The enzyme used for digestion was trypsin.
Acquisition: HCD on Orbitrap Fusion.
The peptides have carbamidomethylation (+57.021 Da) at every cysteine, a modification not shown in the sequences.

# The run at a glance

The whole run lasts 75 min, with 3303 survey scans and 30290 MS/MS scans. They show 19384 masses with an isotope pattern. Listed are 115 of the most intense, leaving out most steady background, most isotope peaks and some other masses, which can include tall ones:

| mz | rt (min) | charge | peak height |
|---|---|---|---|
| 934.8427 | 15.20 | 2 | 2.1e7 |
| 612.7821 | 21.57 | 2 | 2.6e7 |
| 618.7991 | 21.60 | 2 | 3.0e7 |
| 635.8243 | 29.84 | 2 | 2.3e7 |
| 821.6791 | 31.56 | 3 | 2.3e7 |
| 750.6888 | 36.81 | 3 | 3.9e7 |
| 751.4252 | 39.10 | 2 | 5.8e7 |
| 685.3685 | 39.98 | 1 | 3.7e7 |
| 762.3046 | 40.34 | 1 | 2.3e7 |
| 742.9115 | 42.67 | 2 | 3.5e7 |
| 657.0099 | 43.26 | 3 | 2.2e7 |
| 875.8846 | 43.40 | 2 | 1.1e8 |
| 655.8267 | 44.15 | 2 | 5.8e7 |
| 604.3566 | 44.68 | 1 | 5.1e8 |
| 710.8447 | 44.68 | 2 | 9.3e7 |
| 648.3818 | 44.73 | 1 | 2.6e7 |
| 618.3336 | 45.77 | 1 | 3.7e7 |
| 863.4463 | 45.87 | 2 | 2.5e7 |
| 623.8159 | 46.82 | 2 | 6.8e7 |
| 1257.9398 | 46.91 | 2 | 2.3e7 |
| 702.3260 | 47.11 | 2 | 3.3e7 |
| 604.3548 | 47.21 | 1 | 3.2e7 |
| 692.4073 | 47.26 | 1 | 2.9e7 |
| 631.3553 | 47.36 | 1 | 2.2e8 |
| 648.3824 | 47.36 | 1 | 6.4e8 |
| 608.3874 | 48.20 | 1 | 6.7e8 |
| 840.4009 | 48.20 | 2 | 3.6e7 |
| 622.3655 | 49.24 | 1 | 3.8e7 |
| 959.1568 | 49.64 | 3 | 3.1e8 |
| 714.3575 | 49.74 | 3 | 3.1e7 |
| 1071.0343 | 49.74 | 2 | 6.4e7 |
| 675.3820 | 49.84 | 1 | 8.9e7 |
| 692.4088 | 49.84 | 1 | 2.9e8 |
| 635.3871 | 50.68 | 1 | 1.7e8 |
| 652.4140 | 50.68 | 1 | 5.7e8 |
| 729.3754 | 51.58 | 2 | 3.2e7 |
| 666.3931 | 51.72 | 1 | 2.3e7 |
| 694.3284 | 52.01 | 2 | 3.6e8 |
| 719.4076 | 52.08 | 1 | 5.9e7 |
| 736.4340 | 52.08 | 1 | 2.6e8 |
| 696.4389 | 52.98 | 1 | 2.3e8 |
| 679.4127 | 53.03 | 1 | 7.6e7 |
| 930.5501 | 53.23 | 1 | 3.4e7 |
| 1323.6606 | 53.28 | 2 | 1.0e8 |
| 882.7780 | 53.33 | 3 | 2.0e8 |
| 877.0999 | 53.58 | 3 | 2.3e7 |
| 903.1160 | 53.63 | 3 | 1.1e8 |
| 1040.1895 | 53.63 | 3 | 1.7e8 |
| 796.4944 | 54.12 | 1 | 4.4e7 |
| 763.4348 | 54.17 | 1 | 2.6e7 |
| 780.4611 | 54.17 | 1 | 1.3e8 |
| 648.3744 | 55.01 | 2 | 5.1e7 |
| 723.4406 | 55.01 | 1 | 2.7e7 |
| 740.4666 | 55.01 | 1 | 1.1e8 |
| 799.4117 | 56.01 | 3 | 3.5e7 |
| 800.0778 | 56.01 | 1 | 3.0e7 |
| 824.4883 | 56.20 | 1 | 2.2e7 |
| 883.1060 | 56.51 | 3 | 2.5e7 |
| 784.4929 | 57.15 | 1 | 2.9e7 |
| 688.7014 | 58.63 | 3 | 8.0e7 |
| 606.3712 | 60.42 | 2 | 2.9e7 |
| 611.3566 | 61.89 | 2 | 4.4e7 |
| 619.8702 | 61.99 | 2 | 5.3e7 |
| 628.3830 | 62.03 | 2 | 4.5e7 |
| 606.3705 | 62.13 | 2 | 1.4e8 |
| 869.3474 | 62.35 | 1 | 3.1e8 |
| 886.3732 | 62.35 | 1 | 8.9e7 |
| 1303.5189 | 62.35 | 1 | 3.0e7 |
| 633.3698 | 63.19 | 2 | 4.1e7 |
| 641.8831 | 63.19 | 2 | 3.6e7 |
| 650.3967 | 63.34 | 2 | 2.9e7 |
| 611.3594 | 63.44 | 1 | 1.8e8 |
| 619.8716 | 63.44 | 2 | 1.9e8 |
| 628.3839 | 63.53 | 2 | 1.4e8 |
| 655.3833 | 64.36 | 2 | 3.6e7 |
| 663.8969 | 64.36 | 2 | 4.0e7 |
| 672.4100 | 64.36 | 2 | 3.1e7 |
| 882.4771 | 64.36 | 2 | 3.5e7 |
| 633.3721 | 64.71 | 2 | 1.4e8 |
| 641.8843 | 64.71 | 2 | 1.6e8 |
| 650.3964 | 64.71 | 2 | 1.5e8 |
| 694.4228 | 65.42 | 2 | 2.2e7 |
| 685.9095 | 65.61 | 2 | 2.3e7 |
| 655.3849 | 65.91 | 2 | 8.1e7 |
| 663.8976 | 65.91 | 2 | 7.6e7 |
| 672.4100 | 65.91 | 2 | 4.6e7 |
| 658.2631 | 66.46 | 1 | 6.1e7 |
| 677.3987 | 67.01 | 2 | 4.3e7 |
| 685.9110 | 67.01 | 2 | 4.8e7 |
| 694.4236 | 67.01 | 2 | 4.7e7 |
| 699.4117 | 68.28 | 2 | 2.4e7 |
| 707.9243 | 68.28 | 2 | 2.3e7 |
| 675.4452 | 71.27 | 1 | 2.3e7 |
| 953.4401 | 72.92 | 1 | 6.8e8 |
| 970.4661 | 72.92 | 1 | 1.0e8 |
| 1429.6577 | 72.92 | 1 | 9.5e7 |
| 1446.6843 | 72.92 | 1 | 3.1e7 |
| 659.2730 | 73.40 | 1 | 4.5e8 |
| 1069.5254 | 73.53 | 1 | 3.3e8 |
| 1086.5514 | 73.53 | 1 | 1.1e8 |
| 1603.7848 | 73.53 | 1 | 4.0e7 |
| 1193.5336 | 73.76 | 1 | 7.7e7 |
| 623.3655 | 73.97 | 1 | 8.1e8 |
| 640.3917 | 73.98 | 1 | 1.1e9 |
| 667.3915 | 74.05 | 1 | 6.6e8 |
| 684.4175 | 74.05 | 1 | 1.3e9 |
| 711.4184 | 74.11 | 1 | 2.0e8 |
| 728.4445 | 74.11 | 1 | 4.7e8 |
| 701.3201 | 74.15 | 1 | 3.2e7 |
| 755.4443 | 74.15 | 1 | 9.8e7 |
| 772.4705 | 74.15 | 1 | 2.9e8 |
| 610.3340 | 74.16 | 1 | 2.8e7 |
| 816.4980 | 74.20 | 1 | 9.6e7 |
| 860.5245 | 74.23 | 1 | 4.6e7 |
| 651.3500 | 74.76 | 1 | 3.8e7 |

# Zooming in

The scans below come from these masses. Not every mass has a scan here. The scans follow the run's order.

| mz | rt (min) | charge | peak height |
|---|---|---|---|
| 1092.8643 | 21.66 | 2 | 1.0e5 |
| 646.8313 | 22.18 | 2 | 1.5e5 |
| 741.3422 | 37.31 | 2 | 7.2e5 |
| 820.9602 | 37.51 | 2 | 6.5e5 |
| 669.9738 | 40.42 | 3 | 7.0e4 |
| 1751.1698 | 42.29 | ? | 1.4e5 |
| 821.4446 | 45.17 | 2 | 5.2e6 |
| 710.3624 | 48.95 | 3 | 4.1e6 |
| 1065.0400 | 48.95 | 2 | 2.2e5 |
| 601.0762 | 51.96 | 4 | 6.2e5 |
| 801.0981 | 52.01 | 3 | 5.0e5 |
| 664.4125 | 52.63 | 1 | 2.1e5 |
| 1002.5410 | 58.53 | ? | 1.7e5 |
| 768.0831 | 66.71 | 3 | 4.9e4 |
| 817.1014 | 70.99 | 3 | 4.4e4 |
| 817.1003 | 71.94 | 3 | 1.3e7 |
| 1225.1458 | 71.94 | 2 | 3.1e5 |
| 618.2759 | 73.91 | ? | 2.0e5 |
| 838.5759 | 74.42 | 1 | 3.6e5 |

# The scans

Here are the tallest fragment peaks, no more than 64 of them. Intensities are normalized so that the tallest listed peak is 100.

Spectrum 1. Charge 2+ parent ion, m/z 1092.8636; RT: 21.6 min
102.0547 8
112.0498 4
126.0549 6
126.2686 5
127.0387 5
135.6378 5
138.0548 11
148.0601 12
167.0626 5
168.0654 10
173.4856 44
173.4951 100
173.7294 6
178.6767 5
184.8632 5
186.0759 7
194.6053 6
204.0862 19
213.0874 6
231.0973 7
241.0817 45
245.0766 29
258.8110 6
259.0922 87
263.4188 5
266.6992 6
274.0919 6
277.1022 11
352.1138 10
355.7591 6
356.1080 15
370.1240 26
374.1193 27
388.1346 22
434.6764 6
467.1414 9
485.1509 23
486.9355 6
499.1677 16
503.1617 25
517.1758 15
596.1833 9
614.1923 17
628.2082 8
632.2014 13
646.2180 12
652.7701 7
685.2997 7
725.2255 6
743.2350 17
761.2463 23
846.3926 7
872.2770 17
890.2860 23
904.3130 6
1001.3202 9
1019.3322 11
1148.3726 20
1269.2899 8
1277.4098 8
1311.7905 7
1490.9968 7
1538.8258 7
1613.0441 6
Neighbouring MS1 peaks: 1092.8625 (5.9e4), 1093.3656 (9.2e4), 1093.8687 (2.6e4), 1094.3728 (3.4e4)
Ions assigned: y1 +E at 148.0601, b2 +DE at 245.0766, b3 +E at 374.1193, b4 +E at 503.1617, b5 +E at 632.2014, b6 +E at 761.2463, b7 +E at 890.2860, b8 +E at 1019.3322, b9 +E at 1148.3726, b10 +E at 1277.4098, b3-H2O at 356.1080, b4-H2O at 485.1509, b5-H2O at 614.1923, b6-H2O at 743.2350, b7-H2O at 872.2770, b8-H2O at 1001.3202, int EEE-H2O at 370.1240, int EEE at 388.1346, int EEEE at 517.1758, imm(E) at 102.0547
Best candidate: DEEEEEEEEEEEEEEDE (90%) / DEEEEEEEEEEEEEDEE (10%)
These differ by one swap of neighbours.

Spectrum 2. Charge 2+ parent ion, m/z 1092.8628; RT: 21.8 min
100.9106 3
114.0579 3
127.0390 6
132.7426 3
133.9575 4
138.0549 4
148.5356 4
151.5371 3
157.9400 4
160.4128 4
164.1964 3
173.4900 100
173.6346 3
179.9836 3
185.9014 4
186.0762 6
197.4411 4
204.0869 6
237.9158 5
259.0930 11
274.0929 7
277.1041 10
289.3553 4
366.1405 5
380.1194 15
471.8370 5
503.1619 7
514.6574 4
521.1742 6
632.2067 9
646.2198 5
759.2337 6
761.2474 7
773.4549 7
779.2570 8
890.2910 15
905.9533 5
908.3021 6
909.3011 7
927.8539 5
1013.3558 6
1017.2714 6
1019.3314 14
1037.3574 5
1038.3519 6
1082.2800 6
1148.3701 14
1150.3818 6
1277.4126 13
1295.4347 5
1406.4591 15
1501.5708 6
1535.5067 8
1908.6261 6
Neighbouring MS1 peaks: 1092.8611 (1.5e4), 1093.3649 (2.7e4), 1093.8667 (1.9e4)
Same precursor as scan 1 and at about the same time. Recurring here: scan 1's b4, b5, b6, b7, b8, b9 and b10.
Ions assigned: y4 at 521.1742, y6 +EE at 779.2570, y7 +E at 908.3021, y10 +EEE at 1295.4347, b4 at 503.1619, b5 +E at 632.2067, b6 +E at 761.2474, b7 +E at 890.2910, b8 +E at 1019.3314, b9 +E at 1148.3701, b10 +E at 1277.4126, b11 +E at 1406.4591, b12 +E at 1535.5067
Best candidate: DEEEEEEEEEEEEEEDE (90%) / DEEEEEEEEEEEEEDEE (10%)
These differ by one swap of neighbours.

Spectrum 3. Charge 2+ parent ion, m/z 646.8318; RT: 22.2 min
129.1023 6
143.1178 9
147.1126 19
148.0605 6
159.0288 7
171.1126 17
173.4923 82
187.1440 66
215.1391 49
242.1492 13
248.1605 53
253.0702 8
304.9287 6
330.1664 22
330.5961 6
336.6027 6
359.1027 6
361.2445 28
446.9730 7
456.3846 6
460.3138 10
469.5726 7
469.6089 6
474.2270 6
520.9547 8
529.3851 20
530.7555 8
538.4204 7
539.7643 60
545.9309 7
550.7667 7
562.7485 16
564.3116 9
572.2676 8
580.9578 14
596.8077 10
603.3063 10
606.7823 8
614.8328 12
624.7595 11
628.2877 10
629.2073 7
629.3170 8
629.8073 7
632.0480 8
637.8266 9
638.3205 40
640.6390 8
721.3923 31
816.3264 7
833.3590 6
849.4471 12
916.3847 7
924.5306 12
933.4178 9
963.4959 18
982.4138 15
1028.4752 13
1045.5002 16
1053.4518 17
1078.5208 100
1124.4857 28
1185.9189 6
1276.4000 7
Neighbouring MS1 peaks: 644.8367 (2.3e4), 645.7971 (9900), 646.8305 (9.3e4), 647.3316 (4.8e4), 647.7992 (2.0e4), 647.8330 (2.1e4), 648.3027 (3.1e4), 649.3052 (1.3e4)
Ions assigned: y1 +K at 147.1126, y2 +T at 248.1605, y3 +I at 361.2445, y4 +V at 460.3138, y6 +NM(ox) at 721.3923, y7 +Q at 849.4471, y8 +N at 963.4959, y9 +D at 1078.5208, y9^2 at 539.7643, b2 +TL at 215.1391, b3 +D at 330.1664, b5 +NQ at 572.2676, b9 at 1045.5002, y1-H2O at 129.1023, y9-H2O^2 at 530.7555, b7-NH3 at 816.3264, b9-NH3 at 1028.4752, a2 at 187.1440, precursor-CH4SO^2 at 614.8328, precursor-H2O^2 at 637.8266, precursor-NH3^2 at 638.3205
Best candidate: TLDNQNM(ox)VITK (99%)

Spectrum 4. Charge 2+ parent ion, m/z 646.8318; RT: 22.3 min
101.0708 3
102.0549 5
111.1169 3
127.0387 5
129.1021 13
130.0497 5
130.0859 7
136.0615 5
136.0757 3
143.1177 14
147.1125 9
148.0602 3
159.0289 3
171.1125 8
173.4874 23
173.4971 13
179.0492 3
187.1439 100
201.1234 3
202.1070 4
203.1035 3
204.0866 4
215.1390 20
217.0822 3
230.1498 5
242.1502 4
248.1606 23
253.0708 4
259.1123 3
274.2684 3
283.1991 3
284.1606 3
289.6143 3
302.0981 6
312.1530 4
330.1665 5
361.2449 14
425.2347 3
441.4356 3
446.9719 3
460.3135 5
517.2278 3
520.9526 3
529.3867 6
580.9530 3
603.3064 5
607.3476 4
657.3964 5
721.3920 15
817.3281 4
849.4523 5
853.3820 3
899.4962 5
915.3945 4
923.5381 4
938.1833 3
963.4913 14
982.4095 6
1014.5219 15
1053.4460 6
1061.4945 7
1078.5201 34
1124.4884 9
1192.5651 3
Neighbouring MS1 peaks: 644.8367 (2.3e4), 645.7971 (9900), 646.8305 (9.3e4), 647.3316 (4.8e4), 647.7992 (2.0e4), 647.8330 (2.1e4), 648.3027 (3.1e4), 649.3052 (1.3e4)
Same precursor as scan 3 and at about the same time. Shared peaks include scan 3's y1, y2, y3, y4, y6, y7, y8 and y9.
Ions assigned: y1 +K at 147.1125, y2 +T at 248.1606, y3 +I at 361.2449, y4 +V at 460.3135, y5 +M(ox) at 607.3476, y6 +N at 721.3920, y7 +Q at 849.4523, y8 +N at 963.4913, y9 +D at 1078.5201, b2 +TL at 215.1390, b3 +D at 330.1665, y1-H2O at 129.1021, y1-NH3 at 130.0859, y2-H2O at 230.1498, y6-CH4SO at 657.3964, y8-CH4SO at 899.4962, y9-CH4SO at 1014.5219, y9-NH3 at 1061.4945, b3-H2O at 312.1530, b8-NH3 at 915.3945, a2 at 187.1439, imm(Q) at 101.0708
Best candidate: TLDNQNM(ox)VITK (99%)

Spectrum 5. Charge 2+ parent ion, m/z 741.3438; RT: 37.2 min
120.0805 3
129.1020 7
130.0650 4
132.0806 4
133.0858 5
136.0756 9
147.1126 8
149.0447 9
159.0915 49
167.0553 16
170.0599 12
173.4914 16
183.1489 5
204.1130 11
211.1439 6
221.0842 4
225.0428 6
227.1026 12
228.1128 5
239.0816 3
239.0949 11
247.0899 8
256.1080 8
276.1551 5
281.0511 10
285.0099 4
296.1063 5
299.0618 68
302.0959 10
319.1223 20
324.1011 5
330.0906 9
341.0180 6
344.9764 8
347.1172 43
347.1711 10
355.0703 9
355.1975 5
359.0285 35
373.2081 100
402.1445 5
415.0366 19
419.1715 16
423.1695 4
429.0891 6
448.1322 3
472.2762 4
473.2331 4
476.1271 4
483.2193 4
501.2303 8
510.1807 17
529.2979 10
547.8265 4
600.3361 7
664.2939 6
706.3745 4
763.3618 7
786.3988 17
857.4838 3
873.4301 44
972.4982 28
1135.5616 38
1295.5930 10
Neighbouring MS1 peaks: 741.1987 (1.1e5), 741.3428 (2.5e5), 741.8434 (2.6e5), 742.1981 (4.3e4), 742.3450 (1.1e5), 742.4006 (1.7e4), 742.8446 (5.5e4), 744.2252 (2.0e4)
Ions assigned: y1 +K at 147.1126, y2 +E at 276.1551, y3 +P at 373.2081, y4 +V at 472.2762, y5 +G at 529.2979, y6 +A at 600.3361, y8 +GE at 786.3988, y9 +S at 873.4301, y10 +V at 972.4982, y11 +Y at 1135.5616, y12 +C at 1295.5930, b2 +WC at 347.1172, b3 +Y at 510.1807, y1-H2O at 129.1020, y3-H2O at 355.1975, a2 at 319.1223, int PE at 227.1026, int CY-CO at 296.1063, int CY at 324.1011, int CYV at 423.1695, imm(Y) at 136.0756, imm(W) at 159.0915
Best candidate: WCYVSGEAGVPEK (99%)

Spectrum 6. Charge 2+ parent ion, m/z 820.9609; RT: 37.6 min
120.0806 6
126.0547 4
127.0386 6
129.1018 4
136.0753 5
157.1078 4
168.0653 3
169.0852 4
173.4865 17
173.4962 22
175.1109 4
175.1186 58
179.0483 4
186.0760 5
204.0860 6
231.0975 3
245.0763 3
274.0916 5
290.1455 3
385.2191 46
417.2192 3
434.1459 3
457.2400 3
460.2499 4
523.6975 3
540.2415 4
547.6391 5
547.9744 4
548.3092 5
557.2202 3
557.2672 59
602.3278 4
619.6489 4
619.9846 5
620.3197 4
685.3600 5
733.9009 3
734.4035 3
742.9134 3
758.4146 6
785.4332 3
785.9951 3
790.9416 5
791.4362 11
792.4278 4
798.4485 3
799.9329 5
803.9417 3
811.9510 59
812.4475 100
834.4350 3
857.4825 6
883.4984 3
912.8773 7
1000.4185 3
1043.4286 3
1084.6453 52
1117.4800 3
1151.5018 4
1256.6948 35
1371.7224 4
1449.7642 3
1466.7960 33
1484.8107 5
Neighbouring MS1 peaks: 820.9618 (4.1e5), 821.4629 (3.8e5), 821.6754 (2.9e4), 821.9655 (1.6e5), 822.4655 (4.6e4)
Ions assigned: y1 +R at 175.1186, y2 +D at 290.1455, y5 +QLA at 602.3278, y7 +GV at 758.4146, y8 +V at 857.4825, y10 +KV at 1084.6453, y12 +GD at 1256.6948, y13 +D at 1371.7224, y14 +I at 1484.8107, y14^2 at 742.9134, b3 +RID at 385.2191, b5 +GD at 557.2672, b6 +K at 685.3600, b8 +VV at 883.4984, b14 at 1466.7960, b14^2 at 733.9009, y1-H2O at 157.1078, y4-NH3 at 457.2400, b5-NH3 at 540.2415, b14-NH3 at 1449.7642, precursor-H2O^2 at 811.9510, precursor-NH3^2 at 812.4475, b14^2 13C at 734.4035
Best candidate: RIDGDKVVGVQLADR (99%)

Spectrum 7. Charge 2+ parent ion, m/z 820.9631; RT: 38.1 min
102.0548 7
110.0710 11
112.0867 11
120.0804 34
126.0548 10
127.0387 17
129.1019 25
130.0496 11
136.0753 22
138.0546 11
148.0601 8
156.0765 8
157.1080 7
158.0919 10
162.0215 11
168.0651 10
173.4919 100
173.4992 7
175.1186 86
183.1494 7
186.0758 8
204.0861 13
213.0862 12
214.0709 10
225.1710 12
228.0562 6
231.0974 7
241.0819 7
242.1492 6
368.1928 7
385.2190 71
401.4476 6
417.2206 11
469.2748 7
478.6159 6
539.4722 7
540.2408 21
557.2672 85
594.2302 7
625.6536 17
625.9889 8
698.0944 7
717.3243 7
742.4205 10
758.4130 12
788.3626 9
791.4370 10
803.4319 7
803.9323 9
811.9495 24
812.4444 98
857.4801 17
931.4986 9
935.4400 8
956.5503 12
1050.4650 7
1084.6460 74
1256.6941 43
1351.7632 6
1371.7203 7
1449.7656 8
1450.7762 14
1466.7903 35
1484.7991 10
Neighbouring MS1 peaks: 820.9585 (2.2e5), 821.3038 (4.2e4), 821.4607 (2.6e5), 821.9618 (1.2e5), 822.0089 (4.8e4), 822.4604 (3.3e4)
Same precursor as scan 6 and at about the same time. Recurring here: scan 6's b14, y1, y7, y8, y10, y12, y13 and y14.
Ions assigned: y1 +R at 175.1186, y7 at 758.4130, y8 +V at 857.4801, y9 +V at 956.5503, y10 +K at 1084.6460, y12 +GD at 1256.6941, y13 +D at 1371.7203, y14 +I at 1484.7991, b3 +RID at 385.2190, b5 +GD at 557.2672, b13 at 1351.7632, b14 +D at 1466.7903, y1-H2O at 157.1080, y1-NH3 at 158.0919, b3-NH3 at 368.1928, b5-NH3 at 540.2408, b14-NH3 at 1449.7656, precursor-H2O^2 at 811.9495, precursor-NH3^2 at 812.4444, int QL at 242.1492, imm(R-NH3) at 112.0867
Best candidate: RIDGDKVVGVQLADR (99%)

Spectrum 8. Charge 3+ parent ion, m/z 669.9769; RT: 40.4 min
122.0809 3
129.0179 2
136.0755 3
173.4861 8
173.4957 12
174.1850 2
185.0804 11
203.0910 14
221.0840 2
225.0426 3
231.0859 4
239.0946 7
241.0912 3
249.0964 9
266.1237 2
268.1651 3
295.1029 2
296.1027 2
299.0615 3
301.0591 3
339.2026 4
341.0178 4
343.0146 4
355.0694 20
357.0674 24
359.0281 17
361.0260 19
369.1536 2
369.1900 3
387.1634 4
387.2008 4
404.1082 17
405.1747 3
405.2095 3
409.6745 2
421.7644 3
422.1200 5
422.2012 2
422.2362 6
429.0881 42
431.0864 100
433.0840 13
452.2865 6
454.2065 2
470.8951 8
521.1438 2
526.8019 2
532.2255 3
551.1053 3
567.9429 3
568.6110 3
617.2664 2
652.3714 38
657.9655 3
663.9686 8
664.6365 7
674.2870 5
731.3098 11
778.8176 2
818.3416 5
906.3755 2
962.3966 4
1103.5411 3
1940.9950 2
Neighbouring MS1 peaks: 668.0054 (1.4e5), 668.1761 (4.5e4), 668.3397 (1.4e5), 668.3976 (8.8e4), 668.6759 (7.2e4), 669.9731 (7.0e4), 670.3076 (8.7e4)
Ions assigned: y4 at 454.2065, y5 +Y at 617.2664, y6 +G at 674.2870, y7 +G at 731.3098, y8 +S at 818.3416, y8^2 at 409.6745, y10 +GS at 962.3966, y11^2 +T at 532.2255, y16^2 at 778.8176, b3 +GPL at 268.1651, b4 +A at 339.2026, b5 +I at 452.2865, b12 at 1103.5411, precursor-H2O^3 at 663.9686, imm(Y) at 136.0755
Best candidate: GPLAIDAGSYTGSSGGYNSPH (90%)

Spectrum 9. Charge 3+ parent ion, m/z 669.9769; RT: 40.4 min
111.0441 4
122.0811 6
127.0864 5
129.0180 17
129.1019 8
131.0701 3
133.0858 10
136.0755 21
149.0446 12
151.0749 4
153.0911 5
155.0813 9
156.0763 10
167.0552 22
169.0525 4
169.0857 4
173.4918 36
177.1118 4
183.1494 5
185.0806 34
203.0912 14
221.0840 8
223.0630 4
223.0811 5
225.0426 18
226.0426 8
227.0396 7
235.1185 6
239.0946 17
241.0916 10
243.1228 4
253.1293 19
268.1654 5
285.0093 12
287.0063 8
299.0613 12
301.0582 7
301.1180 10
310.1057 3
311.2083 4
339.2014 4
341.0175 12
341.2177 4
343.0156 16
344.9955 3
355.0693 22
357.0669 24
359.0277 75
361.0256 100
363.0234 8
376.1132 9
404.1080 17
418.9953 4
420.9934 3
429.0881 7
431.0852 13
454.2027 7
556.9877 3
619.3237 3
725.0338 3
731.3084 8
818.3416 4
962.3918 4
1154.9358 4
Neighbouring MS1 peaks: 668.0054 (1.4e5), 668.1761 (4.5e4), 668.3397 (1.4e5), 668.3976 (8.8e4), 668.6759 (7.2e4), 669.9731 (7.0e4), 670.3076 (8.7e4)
The same precursor as scan 8 and at about the same time. Shared peaks include that scan's b3, b4, y4, y7, y8 and y10.
Ions assigned: y1 +H at 156.0763, y2 +P at 253.1293, y4 +NS at 454.2027, y7 +GGY at 731.3084, y8 +S at 818.3416, y10 +GS at 962.3918, b2 +GP at 155.0813, b3 +L at 268.1654, b4 +A at 339.2014, y2-H2O at 235.1185, a2 at 127.0864, a4 at 311.2083, imm(Y) at 136.0755
Best candidate: GPLAIDAGSYTGSSGGYNSPH (90%)

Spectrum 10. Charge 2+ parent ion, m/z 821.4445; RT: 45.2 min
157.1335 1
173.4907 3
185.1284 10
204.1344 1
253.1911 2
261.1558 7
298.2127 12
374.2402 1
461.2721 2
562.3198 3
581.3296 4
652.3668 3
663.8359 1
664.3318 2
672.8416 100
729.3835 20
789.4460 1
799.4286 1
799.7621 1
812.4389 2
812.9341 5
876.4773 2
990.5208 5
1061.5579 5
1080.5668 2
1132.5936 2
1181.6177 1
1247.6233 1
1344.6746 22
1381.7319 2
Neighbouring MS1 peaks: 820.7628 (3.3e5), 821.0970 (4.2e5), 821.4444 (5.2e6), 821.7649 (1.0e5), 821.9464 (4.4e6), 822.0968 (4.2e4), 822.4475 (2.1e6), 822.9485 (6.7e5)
Ions assigned: y2 +GK at 204.1344, y3 +G at 261.1558, y4 +I at 374.2402, y5 +S at 461.2721, y6 +T at 562.3198, y8 +NI at 789.4460, y9 +S at 876.4773, y10 +N at 990.5208, y11 +A at 1061.5579, y12 +A at 1132.5936, y13 +D at 1247.6233, y14 +P at 1344.6746, y14^2 at 672.8416, y15^2 +L at 729.3835, b2 +AL at 185.1284, b3 +L at 298.2127, b6 +PDA at 581.3296, b7 +A at 652.3668, b11 at 1080.5668, b12 +T at 1181.6177, b14 +SI at 1381.7319, y14-H2O^2 at 663.8359, y14-NH3^2 at 664.3318, a2 at 157.1335, precursor-H2O^2 at 812.4389, precursor-NH3^2 at 812.9341
Best candidate: ALLPDAANSNITSIGGK (99%)

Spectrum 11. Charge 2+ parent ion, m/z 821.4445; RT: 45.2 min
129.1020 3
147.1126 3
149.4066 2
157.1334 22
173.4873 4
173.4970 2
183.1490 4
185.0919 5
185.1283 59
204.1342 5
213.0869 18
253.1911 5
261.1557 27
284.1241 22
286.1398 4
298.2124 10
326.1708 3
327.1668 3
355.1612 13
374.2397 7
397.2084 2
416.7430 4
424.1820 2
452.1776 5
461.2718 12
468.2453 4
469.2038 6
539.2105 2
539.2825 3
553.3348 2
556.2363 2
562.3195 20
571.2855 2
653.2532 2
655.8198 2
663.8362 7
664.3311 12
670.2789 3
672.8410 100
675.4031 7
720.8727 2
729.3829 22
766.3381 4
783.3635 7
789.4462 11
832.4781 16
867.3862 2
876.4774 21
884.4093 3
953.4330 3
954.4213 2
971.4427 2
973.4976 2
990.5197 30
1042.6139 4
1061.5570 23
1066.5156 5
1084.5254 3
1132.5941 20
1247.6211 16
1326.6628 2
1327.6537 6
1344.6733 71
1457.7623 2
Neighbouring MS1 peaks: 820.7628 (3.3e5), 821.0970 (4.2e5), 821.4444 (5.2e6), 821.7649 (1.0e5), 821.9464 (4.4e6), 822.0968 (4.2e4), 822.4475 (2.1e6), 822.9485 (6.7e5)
The same precursor as scan 10 and at about the same time. The peaks in common include that scan's y9, y10, y11, y12, y13, y14, y14^2 and y15^2.
Ions assigned: y1 +K at 147.1126, y2 +G at 204.1342, y3 +G at 261.1557, y4 +I at 374.2397, y5 +S at 461.2718, y6 +T at 562.3195, y7 +I at 675.4031, y8 +N at 789.4462, y9 +S at 876.4774, y10 +N at 990.5197, y11 +A at 1061.5570, y12 +A at 1132.5941, y13 +D at 1247.6211, y14 +P at 1344.6733, y14^2 at 672.8410, y15 +L at 1457.7623, y15^2 at 729.3829, b2 +AL at 185.1283, b3 +L at 298.2124, y1-H2O at 129.1020, y10-NH3 at 973.4976, y14-H2O at 1326.6628, y14-NH3 at 1327.6537, y14-H2O^2 at 663.8362, y14-NH3^2 at 664.3311, y15-NH3^2 at 720.8727, a2 at 157.1334, int PD-CO at 185.0919, int PD at 213.0869, int PDA at 284.1241, int LPD at 326.1708, int PDAA at 355.1612, int LPDA at 397.2084, int PDAAN at 469.2038, int PDAANS at 556.2363
Best candidate: ALLPDAANSNITSIGGK (99%)

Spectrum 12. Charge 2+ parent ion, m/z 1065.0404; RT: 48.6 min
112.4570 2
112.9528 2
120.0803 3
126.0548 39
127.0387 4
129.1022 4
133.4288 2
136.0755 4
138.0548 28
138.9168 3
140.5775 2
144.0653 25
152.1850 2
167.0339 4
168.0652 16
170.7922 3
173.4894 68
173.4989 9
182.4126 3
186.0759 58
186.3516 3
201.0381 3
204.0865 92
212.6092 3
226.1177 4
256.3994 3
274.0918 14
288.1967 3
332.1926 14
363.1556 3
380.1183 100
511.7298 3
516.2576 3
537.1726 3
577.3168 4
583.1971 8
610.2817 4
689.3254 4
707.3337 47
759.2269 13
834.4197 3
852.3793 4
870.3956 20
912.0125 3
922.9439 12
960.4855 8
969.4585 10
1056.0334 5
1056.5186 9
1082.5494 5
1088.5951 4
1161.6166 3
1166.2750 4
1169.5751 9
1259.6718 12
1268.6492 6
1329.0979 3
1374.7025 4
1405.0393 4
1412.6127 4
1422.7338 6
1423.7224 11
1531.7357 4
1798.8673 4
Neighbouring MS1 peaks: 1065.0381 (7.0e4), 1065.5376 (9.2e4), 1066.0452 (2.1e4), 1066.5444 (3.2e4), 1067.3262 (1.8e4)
Ions assigned: y3 +GQK at 332.1926, y5 +YD at 610.2817, y6 +P at 707.3337, y7 +Y at 870.3956, y8 +V at 969.4585, y9 +I at 1082.5494, y10 +S at 1169.5751, y11 +V at 1268.6492, b9 at 960.4855, b12 +SIV at 1259.6718, b13 +Y at 1422.7338, y1-H2O at 129.1022, y6-H2O at 689.3254, y7-H2O at 852.3793, y16-NH3 at 1798.8673, b2-NH3 at 226.1177, precursor-H2O^2 at 1056.0334, precursor-NH3^2 at 1056.5186, imm(F) at 120.0803, imm(Y) at 136.0755
Best candidate: KNAGTQNFVSIVYPYDGQK (90%)

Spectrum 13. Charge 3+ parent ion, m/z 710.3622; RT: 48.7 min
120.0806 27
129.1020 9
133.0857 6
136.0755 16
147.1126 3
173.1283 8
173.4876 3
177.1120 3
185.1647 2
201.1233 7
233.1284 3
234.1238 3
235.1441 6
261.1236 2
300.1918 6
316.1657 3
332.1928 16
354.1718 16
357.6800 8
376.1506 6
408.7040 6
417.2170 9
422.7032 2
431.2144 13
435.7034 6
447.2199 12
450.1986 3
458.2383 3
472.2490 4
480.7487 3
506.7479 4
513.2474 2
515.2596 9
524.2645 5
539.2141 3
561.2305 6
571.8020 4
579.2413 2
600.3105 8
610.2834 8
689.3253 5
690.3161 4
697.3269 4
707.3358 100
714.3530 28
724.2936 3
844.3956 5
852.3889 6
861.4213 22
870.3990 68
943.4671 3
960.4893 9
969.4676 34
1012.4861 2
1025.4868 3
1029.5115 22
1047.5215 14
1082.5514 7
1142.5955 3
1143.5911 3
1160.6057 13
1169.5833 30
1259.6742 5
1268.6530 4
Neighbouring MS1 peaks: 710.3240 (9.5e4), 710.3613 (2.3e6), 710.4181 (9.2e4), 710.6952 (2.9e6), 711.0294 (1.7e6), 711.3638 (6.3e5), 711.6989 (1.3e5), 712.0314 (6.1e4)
Same neutral mass as scan 12, at another charge and at about the same time. Recurring here: scan 12's y3, y5, y6, y7, y8, y9, y10 and y11.
Ions assigned: y1 +K at 147.1126, y3 +GQ at 332.1928, y4 +D at 447.2199, y5 +Y at 610.2834, y6 +P at 707.3358, y6^2 at 354.1718, y7 +Y at 870.3990, y7^2 at 435.7034, y8 +V at 969.4676, y9 +I at 1082.5514, y10 +S at 1169.5833, y11 +V at 1268.6530, b5 at 472.2490, b6 +Q at 600.3105, b7 +N at 714.3530, b7^2 at 357.6800, b8 +F at 861.4213, b8^2 at 431.2144, b9 +V at 960.4893, b9^2 at 480.7487, b10 +S at 1047.5215, b10^2 at 524.2645, b11 +I at 1160.6057, b12 +V at 1259.6742, y1-H2O at 129.1020, y6-H2O at 689.3253, y6-NH3 at 690.3161, y7-H2O at 852.3889, b7-NH3 at 697.3269, b8-NH3 at 844.3956, b8-NH3^2 at 422.7032, b9-NH3 at 943.4671, b10-H2O at 1029.5115, b10-H2O^2 at 515.2596, b11-H2O at 1142.5955, b11-H2O^2 at 571.8020, int SI-CO at 173.1283, int SI at 201.1233, int YP-CO at 233.1284, int YP at 261.1236, int VSI at 300.1918, int PYD at 376.1506, int YPYD at 539.2141, int PYDGQ at 561.2305, imm(F) at 120.0806, imm(Y) at 136.0755, b11-H2O 13C at 1143.5911
Best candidate: KNAGTQNFVSIVYPYDGQK (99%)

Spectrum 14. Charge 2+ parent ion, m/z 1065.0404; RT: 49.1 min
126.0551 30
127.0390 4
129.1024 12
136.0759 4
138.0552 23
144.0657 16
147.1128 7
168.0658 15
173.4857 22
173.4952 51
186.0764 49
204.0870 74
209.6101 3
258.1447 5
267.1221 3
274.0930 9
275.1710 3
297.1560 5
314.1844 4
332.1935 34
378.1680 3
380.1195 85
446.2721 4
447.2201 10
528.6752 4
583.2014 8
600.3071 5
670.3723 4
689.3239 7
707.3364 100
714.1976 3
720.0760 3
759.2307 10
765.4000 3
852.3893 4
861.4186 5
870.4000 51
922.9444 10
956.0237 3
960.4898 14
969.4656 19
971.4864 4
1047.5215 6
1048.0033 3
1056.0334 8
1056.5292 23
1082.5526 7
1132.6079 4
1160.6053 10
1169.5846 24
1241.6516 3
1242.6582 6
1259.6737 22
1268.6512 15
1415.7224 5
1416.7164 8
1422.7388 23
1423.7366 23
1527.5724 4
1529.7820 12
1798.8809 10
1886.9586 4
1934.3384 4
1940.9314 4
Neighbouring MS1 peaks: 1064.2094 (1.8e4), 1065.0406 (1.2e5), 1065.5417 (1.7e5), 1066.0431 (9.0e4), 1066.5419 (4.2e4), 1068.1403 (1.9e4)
Same precursor as scan 12 and at about the same time. Shared peaks include scan 12's b13, y3, y6, y7, y8, y9, y10 and y11.
Ions assigned: y1 +K at 147.1128, y2 +Q at 275.1710, y3 +G at 332.1935, y4 +D at 447.2201, y6 +PY at 707.3364, y7 +Y at 870.4000, y8 +V at 969.4656, y9 +I at 1082.5526, y10 +S at 1169.5846, y11 +V at 1268.6512, y12 +F at 1415.7224, b3 +KNA at 314.1844, b6 +GTQ at 600.3071, b8 +NF at 861.4186, b9 +V at 960.4898, b10 +S at 1047.5215, b11 +I at 1160.6053, b12 +V at 1259.6737, b13 +Y at 1422.7388, y1-H2O at 129.1024, y2-NH3 at 258.1447, y6-H2O at 689.3239, y7-H2O at 852.3893, y16-NH3 at 1798.8809, b3-NH3 at 297.1560, b12-NH3 at 1242.6582, a11 at 1132.6079, precursor-H2O^2 at 1056.0334, precursor-NH3^2 at 1056.5292, imm(Y) at 136.0759, y12 13C at 1416.7164, b13 13C at 1423.7366
Best candidate: KNAGTQNFVSIVYPYDGQK (99%)

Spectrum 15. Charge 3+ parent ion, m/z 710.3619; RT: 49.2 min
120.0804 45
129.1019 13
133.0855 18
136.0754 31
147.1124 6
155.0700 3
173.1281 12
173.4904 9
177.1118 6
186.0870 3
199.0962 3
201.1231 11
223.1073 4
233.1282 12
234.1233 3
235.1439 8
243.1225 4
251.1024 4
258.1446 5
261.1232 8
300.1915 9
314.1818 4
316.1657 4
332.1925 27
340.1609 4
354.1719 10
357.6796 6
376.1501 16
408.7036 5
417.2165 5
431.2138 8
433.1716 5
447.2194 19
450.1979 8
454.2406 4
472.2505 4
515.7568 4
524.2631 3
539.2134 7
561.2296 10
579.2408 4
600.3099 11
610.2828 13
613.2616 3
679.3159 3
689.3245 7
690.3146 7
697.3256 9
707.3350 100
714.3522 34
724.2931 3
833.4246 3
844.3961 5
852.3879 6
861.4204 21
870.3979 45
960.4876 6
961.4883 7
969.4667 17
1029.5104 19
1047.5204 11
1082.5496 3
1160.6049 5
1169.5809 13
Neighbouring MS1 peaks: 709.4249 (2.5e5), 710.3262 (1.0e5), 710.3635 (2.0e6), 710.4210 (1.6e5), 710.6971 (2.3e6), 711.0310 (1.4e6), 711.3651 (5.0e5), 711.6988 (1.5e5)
The same precursor as scan 13 and at about the same time. Shared peaks include that scan's y4, y5, y6, y6^2, y7, y8, y9 and y10.
Ions assigned: y1 +K at 147.1124, y3 +GQ at 332.1925, y4 +D at 447.2194, y5 +Y at 610.2828, y6 +P at 707.3350, y6^2 at 354.1719, y7 +Y at 870.3979, y8 +V at 969.4667, y9 +I at 1082.5496, y10 +S at 1169.5809, b3 +KNA at 314.1818, b5 +GT at 472.2505, b6 +Q at 600.3099, b7 +N at 714.3522, b7^2 at 357.6796, b8 +F at 861.4204, b8^2 at 431.2138, b9 +V at 960.4876, b10 +S at 1047.5204, b10^2 at 524.2631, b11 +I at 1160.6049, y1-H2O at 129.1019, y2-NH3 at 258.1446, y6-H2O at 689.3245, y6-NH3 at 690.3146, y7-H2O at 852.3879, b5-H2O at 454.2406, b7-NH3 at 697.3256, b8-NH3 at 844.3961, b10-H2O at 1029.5104, a8 at 833.4246, int SI-CO at 173.1281, int NA at 186.0870, int SI at 201.1231, int YP-CO at 233.1282, int YP at 261.1232, int VSI at 300.1915, int PYD at 376.1501, int PYDG at 433.1716, int YPYD at 539.2134, int PYDGQ at 561.2296, imm(F) at 120.0804, imm(Y) at 136.0754
Best candidate: KNAGTQNFVSIVYPYDGQK (99%)

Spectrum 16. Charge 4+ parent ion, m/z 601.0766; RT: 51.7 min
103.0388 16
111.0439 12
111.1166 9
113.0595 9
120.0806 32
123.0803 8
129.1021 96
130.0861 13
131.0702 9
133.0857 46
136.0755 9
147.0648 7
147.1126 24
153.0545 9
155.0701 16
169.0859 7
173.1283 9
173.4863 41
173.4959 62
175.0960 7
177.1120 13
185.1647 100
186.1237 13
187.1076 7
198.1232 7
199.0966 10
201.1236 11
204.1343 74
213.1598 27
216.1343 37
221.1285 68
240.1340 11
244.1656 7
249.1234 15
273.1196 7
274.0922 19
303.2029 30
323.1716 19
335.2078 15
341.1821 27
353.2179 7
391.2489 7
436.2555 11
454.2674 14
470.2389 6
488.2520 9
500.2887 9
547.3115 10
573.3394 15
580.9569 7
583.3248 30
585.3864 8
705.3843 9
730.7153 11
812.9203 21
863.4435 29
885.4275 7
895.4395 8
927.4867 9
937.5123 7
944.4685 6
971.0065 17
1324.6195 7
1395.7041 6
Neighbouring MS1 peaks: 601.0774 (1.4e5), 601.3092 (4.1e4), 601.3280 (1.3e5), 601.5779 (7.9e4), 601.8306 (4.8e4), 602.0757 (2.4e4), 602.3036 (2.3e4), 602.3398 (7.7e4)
Ions assigned: y1 +K at 147.1126, y2 +G at 204.1343, y3 +V at 303.2029, y9 at 937.5123, y10^2 +R at 547.3115, y15^2 at 812.9203, y16^2 +T at 863.4435, y17^2 +K at 927.4867, y18^2 +S at 971.0065, b2 +IV at 213.1598, y1-H2O at 129.1021, y1-NH3 at 130.0861, y2-H2O at 186.1237, y2-NH3 at 187.1076, a2 at 185.1647, imm(F) at 120.0806
Best candidate: IVTFSKTSETVDRPFGFSVVGK (90%)

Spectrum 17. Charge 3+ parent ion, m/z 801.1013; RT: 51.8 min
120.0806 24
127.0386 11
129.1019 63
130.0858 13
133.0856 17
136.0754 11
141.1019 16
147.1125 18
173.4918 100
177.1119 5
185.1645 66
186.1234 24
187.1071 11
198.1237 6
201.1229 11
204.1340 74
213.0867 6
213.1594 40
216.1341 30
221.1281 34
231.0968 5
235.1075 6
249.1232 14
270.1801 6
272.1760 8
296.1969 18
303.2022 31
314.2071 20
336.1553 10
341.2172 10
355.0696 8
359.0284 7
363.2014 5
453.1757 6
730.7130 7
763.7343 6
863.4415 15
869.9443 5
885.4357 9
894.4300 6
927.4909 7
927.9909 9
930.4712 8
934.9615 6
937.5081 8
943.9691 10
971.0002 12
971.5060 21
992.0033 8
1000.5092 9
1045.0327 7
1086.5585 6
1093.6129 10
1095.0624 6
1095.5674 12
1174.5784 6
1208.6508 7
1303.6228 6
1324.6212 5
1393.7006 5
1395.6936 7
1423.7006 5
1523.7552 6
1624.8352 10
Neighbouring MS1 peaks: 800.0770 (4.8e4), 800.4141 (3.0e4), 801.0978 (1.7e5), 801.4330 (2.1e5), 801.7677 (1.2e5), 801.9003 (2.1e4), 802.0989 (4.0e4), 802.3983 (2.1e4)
Same neutral mass as scan 16, in a different charge state and at about the same time. Shared peaks include that scan's b2, y1, y2, y3, y9, y16^2, y17^2 and y18^2.
Ions assigned: y1 +K at 147.1125, y2 +G at 204.1340, y3 +V at 303.2022, y9 at 937.5081, y10 +R at 1093.6129, y11 +D at 1208.6508, y15 at 1624.8352, y16^2 +T at 863.4415, y17^2 +K at 927.4909, y18^2 +S at 971.0002, y20^2 +TF at 1095.0624, b2 +IV at 213.1594, b3 +T at 314.2071, b18^2 at 1000.5092, y1-H2O at 129.1019, y1-NH3 at 130.0858, y2-H2O at 186.1234, y2-NH3 at 187.1071, y20-NH3^2 at 1086.5585, b3-H2O at 296.1969, b18-NH3^2 at 992.0033, a2 at 185.1645, int SK-H2O at 198.1237, int VT at 201.1229, int ET-H2O at 213.0867, int SK at 216.1341, int TF-CO at 221.1281, int ET at 231.0968, int FS at 235.1075, int TF at 249.1232, int TFS at 336.1553, int FSK at 363.2014, imm(F) at 120.0806, y17^2 13C at 927.9909, y18^2 13C at 971.5060, y20^2 13C at 1095.5674
Best candidate: IVTFSKTSETVDRPFGFSVVGK (99%)

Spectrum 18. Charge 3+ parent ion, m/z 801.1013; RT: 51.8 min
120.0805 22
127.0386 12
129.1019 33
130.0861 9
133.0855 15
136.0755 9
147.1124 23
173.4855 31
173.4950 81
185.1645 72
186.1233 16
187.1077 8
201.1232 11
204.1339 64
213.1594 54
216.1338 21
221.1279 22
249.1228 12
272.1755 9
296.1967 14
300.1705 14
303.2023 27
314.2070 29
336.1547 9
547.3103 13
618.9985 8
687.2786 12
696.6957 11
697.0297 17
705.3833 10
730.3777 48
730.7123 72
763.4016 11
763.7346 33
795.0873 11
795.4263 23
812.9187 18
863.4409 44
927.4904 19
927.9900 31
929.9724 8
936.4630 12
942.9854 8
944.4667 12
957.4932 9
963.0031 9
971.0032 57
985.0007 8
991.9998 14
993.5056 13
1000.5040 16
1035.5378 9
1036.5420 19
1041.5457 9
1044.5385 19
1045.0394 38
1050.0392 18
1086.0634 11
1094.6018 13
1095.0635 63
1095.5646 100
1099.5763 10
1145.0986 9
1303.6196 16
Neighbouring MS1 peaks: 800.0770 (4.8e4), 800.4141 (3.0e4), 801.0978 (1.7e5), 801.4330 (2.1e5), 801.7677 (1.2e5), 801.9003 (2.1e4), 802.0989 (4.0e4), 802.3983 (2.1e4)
The same precursor as scan 17 and at about the same time. Recurring here: that scan's b18^2, y1, y2, y3, y16^2, y17^2, y18^2 and y20^2.
Ions assigned: y1 +K at 147.1124, y2 +G at 204.1339, y3 +V at 303.2023, y10^2 at 547.3103, y15^2 at 812.9187, y16^2 +T at 863.4409, y17^2 +K at 927.4904, y18^2 +S at 971.0032, y19^2 +F at 1044.5385, y19^3 at 696.6957, y20^2 +T at 1095.0635, y20^3 at 730.3777, y21^3 +V at 763.4016, b2 +IV at 213.1594, b3 +T at 314.2070, b18^2 at 1000.5040, b19^2 +V at 1050.0392, b20^2 +V at 1099.5763, y1-H2O at 129.1019, y1-NH3 at 130.0861, y2-H2O at 186.1233, y2-NH3 at 187.1077, y19-H2O^2 at 1035.5378, y20-H2O^2 at 1086.0634, b3-H2O at 296.1967, b18-NH3^2 at 991.9998, a2 at 185.1645, precursor-H2O^3 at 795.0873, precursor-NH3^3 at 795.4263, int VT at 201.1232, int SK at 216.1338, int TF-CO at 221.1279, int TF at 249.1228, int TFS at 336.1547, imm(F) at 120.0805, y19^3 13C at 697.0297, y20^3 13C at 730.7123, y17^2 13C at 927.9900, y19^2 13C at 1045.0394, y20^2 13C at 1095.5646
Best candidate: IVTFSKTSETVDRPFGFSVVGK (99%)

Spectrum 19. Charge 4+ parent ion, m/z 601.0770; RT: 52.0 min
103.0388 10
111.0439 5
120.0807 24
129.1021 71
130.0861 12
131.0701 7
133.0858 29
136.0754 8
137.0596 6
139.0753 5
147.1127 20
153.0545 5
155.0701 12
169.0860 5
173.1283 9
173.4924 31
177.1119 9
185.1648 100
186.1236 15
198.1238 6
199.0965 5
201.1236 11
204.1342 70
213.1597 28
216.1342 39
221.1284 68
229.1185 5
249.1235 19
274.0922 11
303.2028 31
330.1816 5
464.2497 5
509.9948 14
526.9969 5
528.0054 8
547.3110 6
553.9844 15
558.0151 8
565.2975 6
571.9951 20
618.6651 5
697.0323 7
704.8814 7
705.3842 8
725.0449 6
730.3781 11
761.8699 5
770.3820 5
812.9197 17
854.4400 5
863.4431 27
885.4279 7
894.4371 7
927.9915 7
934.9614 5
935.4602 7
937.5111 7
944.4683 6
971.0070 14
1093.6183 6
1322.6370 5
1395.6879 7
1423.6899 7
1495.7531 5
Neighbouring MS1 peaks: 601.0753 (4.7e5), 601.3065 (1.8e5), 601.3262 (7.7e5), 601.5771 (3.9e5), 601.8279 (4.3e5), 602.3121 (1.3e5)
The same precursor as scan 16 and at about the same time. Recurring here: that scan's y1, y2, y3, y9, y10^2, y15^2, y16^2 and y18^2.
Ions assigned: y1 +K at 147.1127, y2 +G at 204.1342, y3 +V at 303.2028, y9 at 937.5111, y10 +R at 1093.6183, y10^2 at 547.3110, y13^2 +TVD at 704.8814, y15^2 +SE at 812.9197, y16^2 +T at 863.4431, y17^3 +K at 618.6651, y18^2 +S at 971.0070, y20^3 +TF at 730.3781, b2 +IV at 213.1597, y1-H2O at 129.1021, y1-NH3 at 130.0861, y2-H2O at 186.1236, y16-H2O^2 at 854.4400, a2 at 185.1648, int VT-CO at 173.1283, int SK-H2O at 198.1238, int VT at 201.1236, int SK at 216.1342, int TF-CO at 221.1284, int TF at 249.1235, int TFSK at 464.2497, imm(F) at 120.0807, y13^2 13C at 705.3842
Best candidate: IVTFSKTSETVDRPFGFSVVGK (99%)

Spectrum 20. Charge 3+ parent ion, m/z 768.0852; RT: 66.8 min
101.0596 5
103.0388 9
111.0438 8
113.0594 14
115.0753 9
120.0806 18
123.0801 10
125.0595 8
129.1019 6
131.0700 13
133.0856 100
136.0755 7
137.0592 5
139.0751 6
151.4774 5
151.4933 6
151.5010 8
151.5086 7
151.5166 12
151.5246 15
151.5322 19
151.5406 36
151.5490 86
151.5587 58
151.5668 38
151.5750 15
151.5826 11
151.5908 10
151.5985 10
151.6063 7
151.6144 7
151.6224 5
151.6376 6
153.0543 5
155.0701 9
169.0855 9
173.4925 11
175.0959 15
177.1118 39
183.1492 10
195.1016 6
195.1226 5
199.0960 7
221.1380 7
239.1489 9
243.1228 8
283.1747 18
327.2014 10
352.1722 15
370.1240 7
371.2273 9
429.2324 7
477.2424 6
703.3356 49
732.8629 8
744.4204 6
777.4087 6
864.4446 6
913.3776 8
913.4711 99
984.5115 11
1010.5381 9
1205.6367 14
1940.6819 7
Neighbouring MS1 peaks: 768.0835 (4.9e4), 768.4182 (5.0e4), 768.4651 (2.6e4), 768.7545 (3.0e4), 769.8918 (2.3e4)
Ions assigned: y5 at 477.2424, y7 +PE at 703.3356, y7^2 at 352.1722, y9 +PI at 913.4711, y10 +A at 984.5115, b7 at 777.4087, b8 +S at 864.4446, b11 +LLD at 1205.6367, int SLLD at 429.2324, imm(F) at 120.0806
Best candidate: TDKTIAFSLLDLAPIPEGSSAR (90%)

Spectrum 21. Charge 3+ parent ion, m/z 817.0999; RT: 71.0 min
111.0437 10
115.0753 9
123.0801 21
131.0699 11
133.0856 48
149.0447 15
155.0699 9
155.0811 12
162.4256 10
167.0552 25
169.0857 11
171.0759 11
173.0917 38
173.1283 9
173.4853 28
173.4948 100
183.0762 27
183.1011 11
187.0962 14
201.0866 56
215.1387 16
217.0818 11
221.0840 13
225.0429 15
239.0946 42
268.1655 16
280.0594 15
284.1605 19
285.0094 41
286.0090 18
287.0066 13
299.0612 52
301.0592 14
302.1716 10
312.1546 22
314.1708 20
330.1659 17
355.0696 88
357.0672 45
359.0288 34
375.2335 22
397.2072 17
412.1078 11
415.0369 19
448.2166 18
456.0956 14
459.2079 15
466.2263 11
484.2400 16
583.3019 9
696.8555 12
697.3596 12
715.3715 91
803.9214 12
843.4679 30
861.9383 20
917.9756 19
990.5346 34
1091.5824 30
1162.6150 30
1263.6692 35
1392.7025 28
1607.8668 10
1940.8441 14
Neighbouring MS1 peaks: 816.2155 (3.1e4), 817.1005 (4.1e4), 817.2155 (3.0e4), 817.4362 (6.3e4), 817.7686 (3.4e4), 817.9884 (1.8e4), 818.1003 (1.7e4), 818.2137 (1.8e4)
Ions assigned: y3 +ISR at 375.2335, y7 at 715.3715, y8 +K at 843.4679, y9 +F at 990.5346, y10 +T at 1091.5824, y11 +A at 1162.6150, y12 +T at 1263.6692, y13 +E at 1392.7025, y13^2 at 696.8555, y15^2 +TL at 803.9214, y17^2 +ID at 917.9756, b2 +EA at 201.0866, b3 +I at 314.1708, y7-H2O at 697.3596, b2-H2O at 183.0762, b4-H2O at 397.2072, b5-H2O at 484.2400, a2 at 173.0917, int ITS-H2O at 284.1605, int ITS at 302.1716, int IDT-H2O at 312.1546, int IDT at 330.1659, int DTLE at 459.2079
Best candidate: EAITSIIDTLETATFKPAGDISR (99%)

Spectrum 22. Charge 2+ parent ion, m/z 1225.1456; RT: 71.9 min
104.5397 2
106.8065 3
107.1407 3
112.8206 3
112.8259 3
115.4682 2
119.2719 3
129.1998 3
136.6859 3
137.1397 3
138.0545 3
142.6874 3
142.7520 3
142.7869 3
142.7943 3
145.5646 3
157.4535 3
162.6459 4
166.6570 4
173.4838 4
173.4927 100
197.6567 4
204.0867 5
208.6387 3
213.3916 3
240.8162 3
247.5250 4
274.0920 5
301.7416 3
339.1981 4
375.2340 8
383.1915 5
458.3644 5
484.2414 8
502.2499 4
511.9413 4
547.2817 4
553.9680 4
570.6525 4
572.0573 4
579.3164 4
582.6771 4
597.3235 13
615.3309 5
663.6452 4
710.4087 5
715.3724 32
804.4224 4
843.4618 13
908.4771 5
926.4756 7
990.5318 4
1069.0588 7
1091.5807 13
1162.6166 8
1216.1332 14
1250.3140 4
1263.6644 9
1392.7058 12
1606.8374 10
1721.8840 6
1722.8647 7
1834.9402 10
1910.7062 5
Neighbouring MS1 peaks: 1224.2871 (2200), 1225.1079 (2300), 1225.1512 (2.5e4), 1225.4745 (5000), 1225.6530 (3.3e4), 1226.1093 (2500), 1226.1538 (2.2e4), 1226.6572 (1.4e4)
The same neutral mass as scan 21, at another charge. Recurring here: scan 21's y3, y7, y9, y10, y11, y12 and y13.
Ions assigned: y3 +ISR at 375.2340, y5 +GD at 547.2817, y7 +PA at 715.3724, y9 +FK at 990.5318, y10 +T at 1091.5807, y11 +A at 1162.6166, y12 +T at 1263.6644, y13 +E at 1392.7058, y17 at 1834.9402, b5 at 502.2499, b6 +I at 615.3309, b5-H2O at 484.2414, b6-H2O at 597.3235, b7-H2O at 710.4087, b9-H2O at 926.4756, precursor-H2O^2 at 1216.1332
Best candidate: EAITSIIDTLETATFKPAGDISR (98%)

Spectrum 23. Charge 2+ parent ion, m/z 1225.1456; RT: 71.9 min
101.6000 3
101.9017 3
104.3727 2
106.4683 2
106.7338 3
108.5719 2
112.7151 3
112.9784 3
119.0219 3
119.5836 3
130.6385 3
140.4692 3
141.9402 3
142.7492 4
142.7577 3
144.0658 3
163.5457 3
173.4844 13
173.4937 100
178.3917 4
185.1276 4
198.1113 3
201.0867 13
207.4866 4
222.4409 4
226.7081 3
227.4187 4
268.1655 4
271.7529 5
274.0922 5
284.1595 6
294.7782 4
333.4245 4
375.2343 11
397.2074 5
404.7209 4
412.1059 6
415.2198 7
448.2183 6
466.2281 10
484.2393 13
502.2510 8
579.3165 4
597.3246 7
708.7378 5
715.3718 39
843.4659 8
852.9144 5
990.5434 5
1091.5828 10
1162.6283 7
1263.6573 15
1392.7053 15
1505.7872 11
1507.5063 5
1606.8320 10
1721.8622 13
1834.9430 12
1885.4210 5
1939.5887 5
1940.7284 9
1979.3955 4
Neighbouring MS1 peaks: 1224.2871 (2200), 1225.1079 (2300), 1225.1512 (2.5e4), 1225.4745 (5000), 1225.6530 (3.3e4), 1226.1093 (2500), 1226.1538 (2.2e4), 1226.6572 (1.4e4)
Same precursor as scan 22 and at about the same time. Shared peaks include scan 22's y3, y7, y9, y10, y11, y12, y13 and y17.
Ions assigned: y3 +ISR at 375.2343, y7 at 715.3718, y8 +K at 843.4659, y9 +F at 990.5434, y10 +T at 1091.5828, y11 +A at 1162.6283, y12 +T at 1263.6573, y13 +E at 1392.7053, y14 +L at 1505.7872, y16 +DT at 1721.8622, y17 +I at 1834.9430, b2 +EA at 201.0867, b4 +IT at 415.2198, b5 +S at 502.2510, b15 at 1606.8320, y16-NH3^2 at 852.9144, b4-H2O at 397.2074, b5-H2O at 484.2393, b6-H2O at 597.3246, int AI at 185.1276
Best candidate: EAITSIIDTLETATFKPAGDISR (99%)

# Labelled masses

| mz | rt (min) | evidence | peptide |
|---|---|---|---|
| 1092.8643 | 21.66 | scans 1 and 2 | DEEEEEEEEEEEEEEDE |
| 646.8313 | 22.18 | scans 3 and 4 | TLDNQNM(ox)VITK |
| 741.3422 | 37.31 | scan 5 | WCYVSGEAGVPEK |
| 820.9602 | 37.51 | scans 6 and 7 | RIDGDKVVGVQLADR |
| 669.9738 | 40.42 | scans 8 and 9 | GPLAIDAGSYTGSSGGYNSPH |
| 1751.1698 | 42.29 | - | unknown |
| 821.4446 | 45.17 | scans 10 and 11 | ALLPDAANSNITSIGGK |
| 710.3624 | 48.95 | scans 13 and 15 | KNAGTQNFVSIVYPYDGQK |
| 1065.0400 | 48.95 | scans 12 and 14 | KNAGTQNFVSIVYPYDGQK |
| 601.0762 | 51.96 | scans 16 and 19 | IVTFSKTSETVDRPFGFSVVGK |
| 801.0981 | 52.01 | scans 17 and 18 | IVTFSKTSETVDRPFGFSVVGK |
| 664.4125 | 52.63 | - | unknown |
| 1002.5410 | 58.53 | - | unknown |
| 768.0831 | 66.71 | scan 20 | TDKTIAFSLLDLAPIPEGSSAR |
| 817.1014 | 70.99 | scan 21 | EAITSIIDTLETATFKPAGDISR |
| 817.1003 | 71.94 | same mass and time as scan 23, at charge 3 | EAITSIIDTLETATFKPAGDISR |
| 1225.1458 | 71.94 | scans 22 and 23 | EAITSIIDTLETATFKPAGDISR |
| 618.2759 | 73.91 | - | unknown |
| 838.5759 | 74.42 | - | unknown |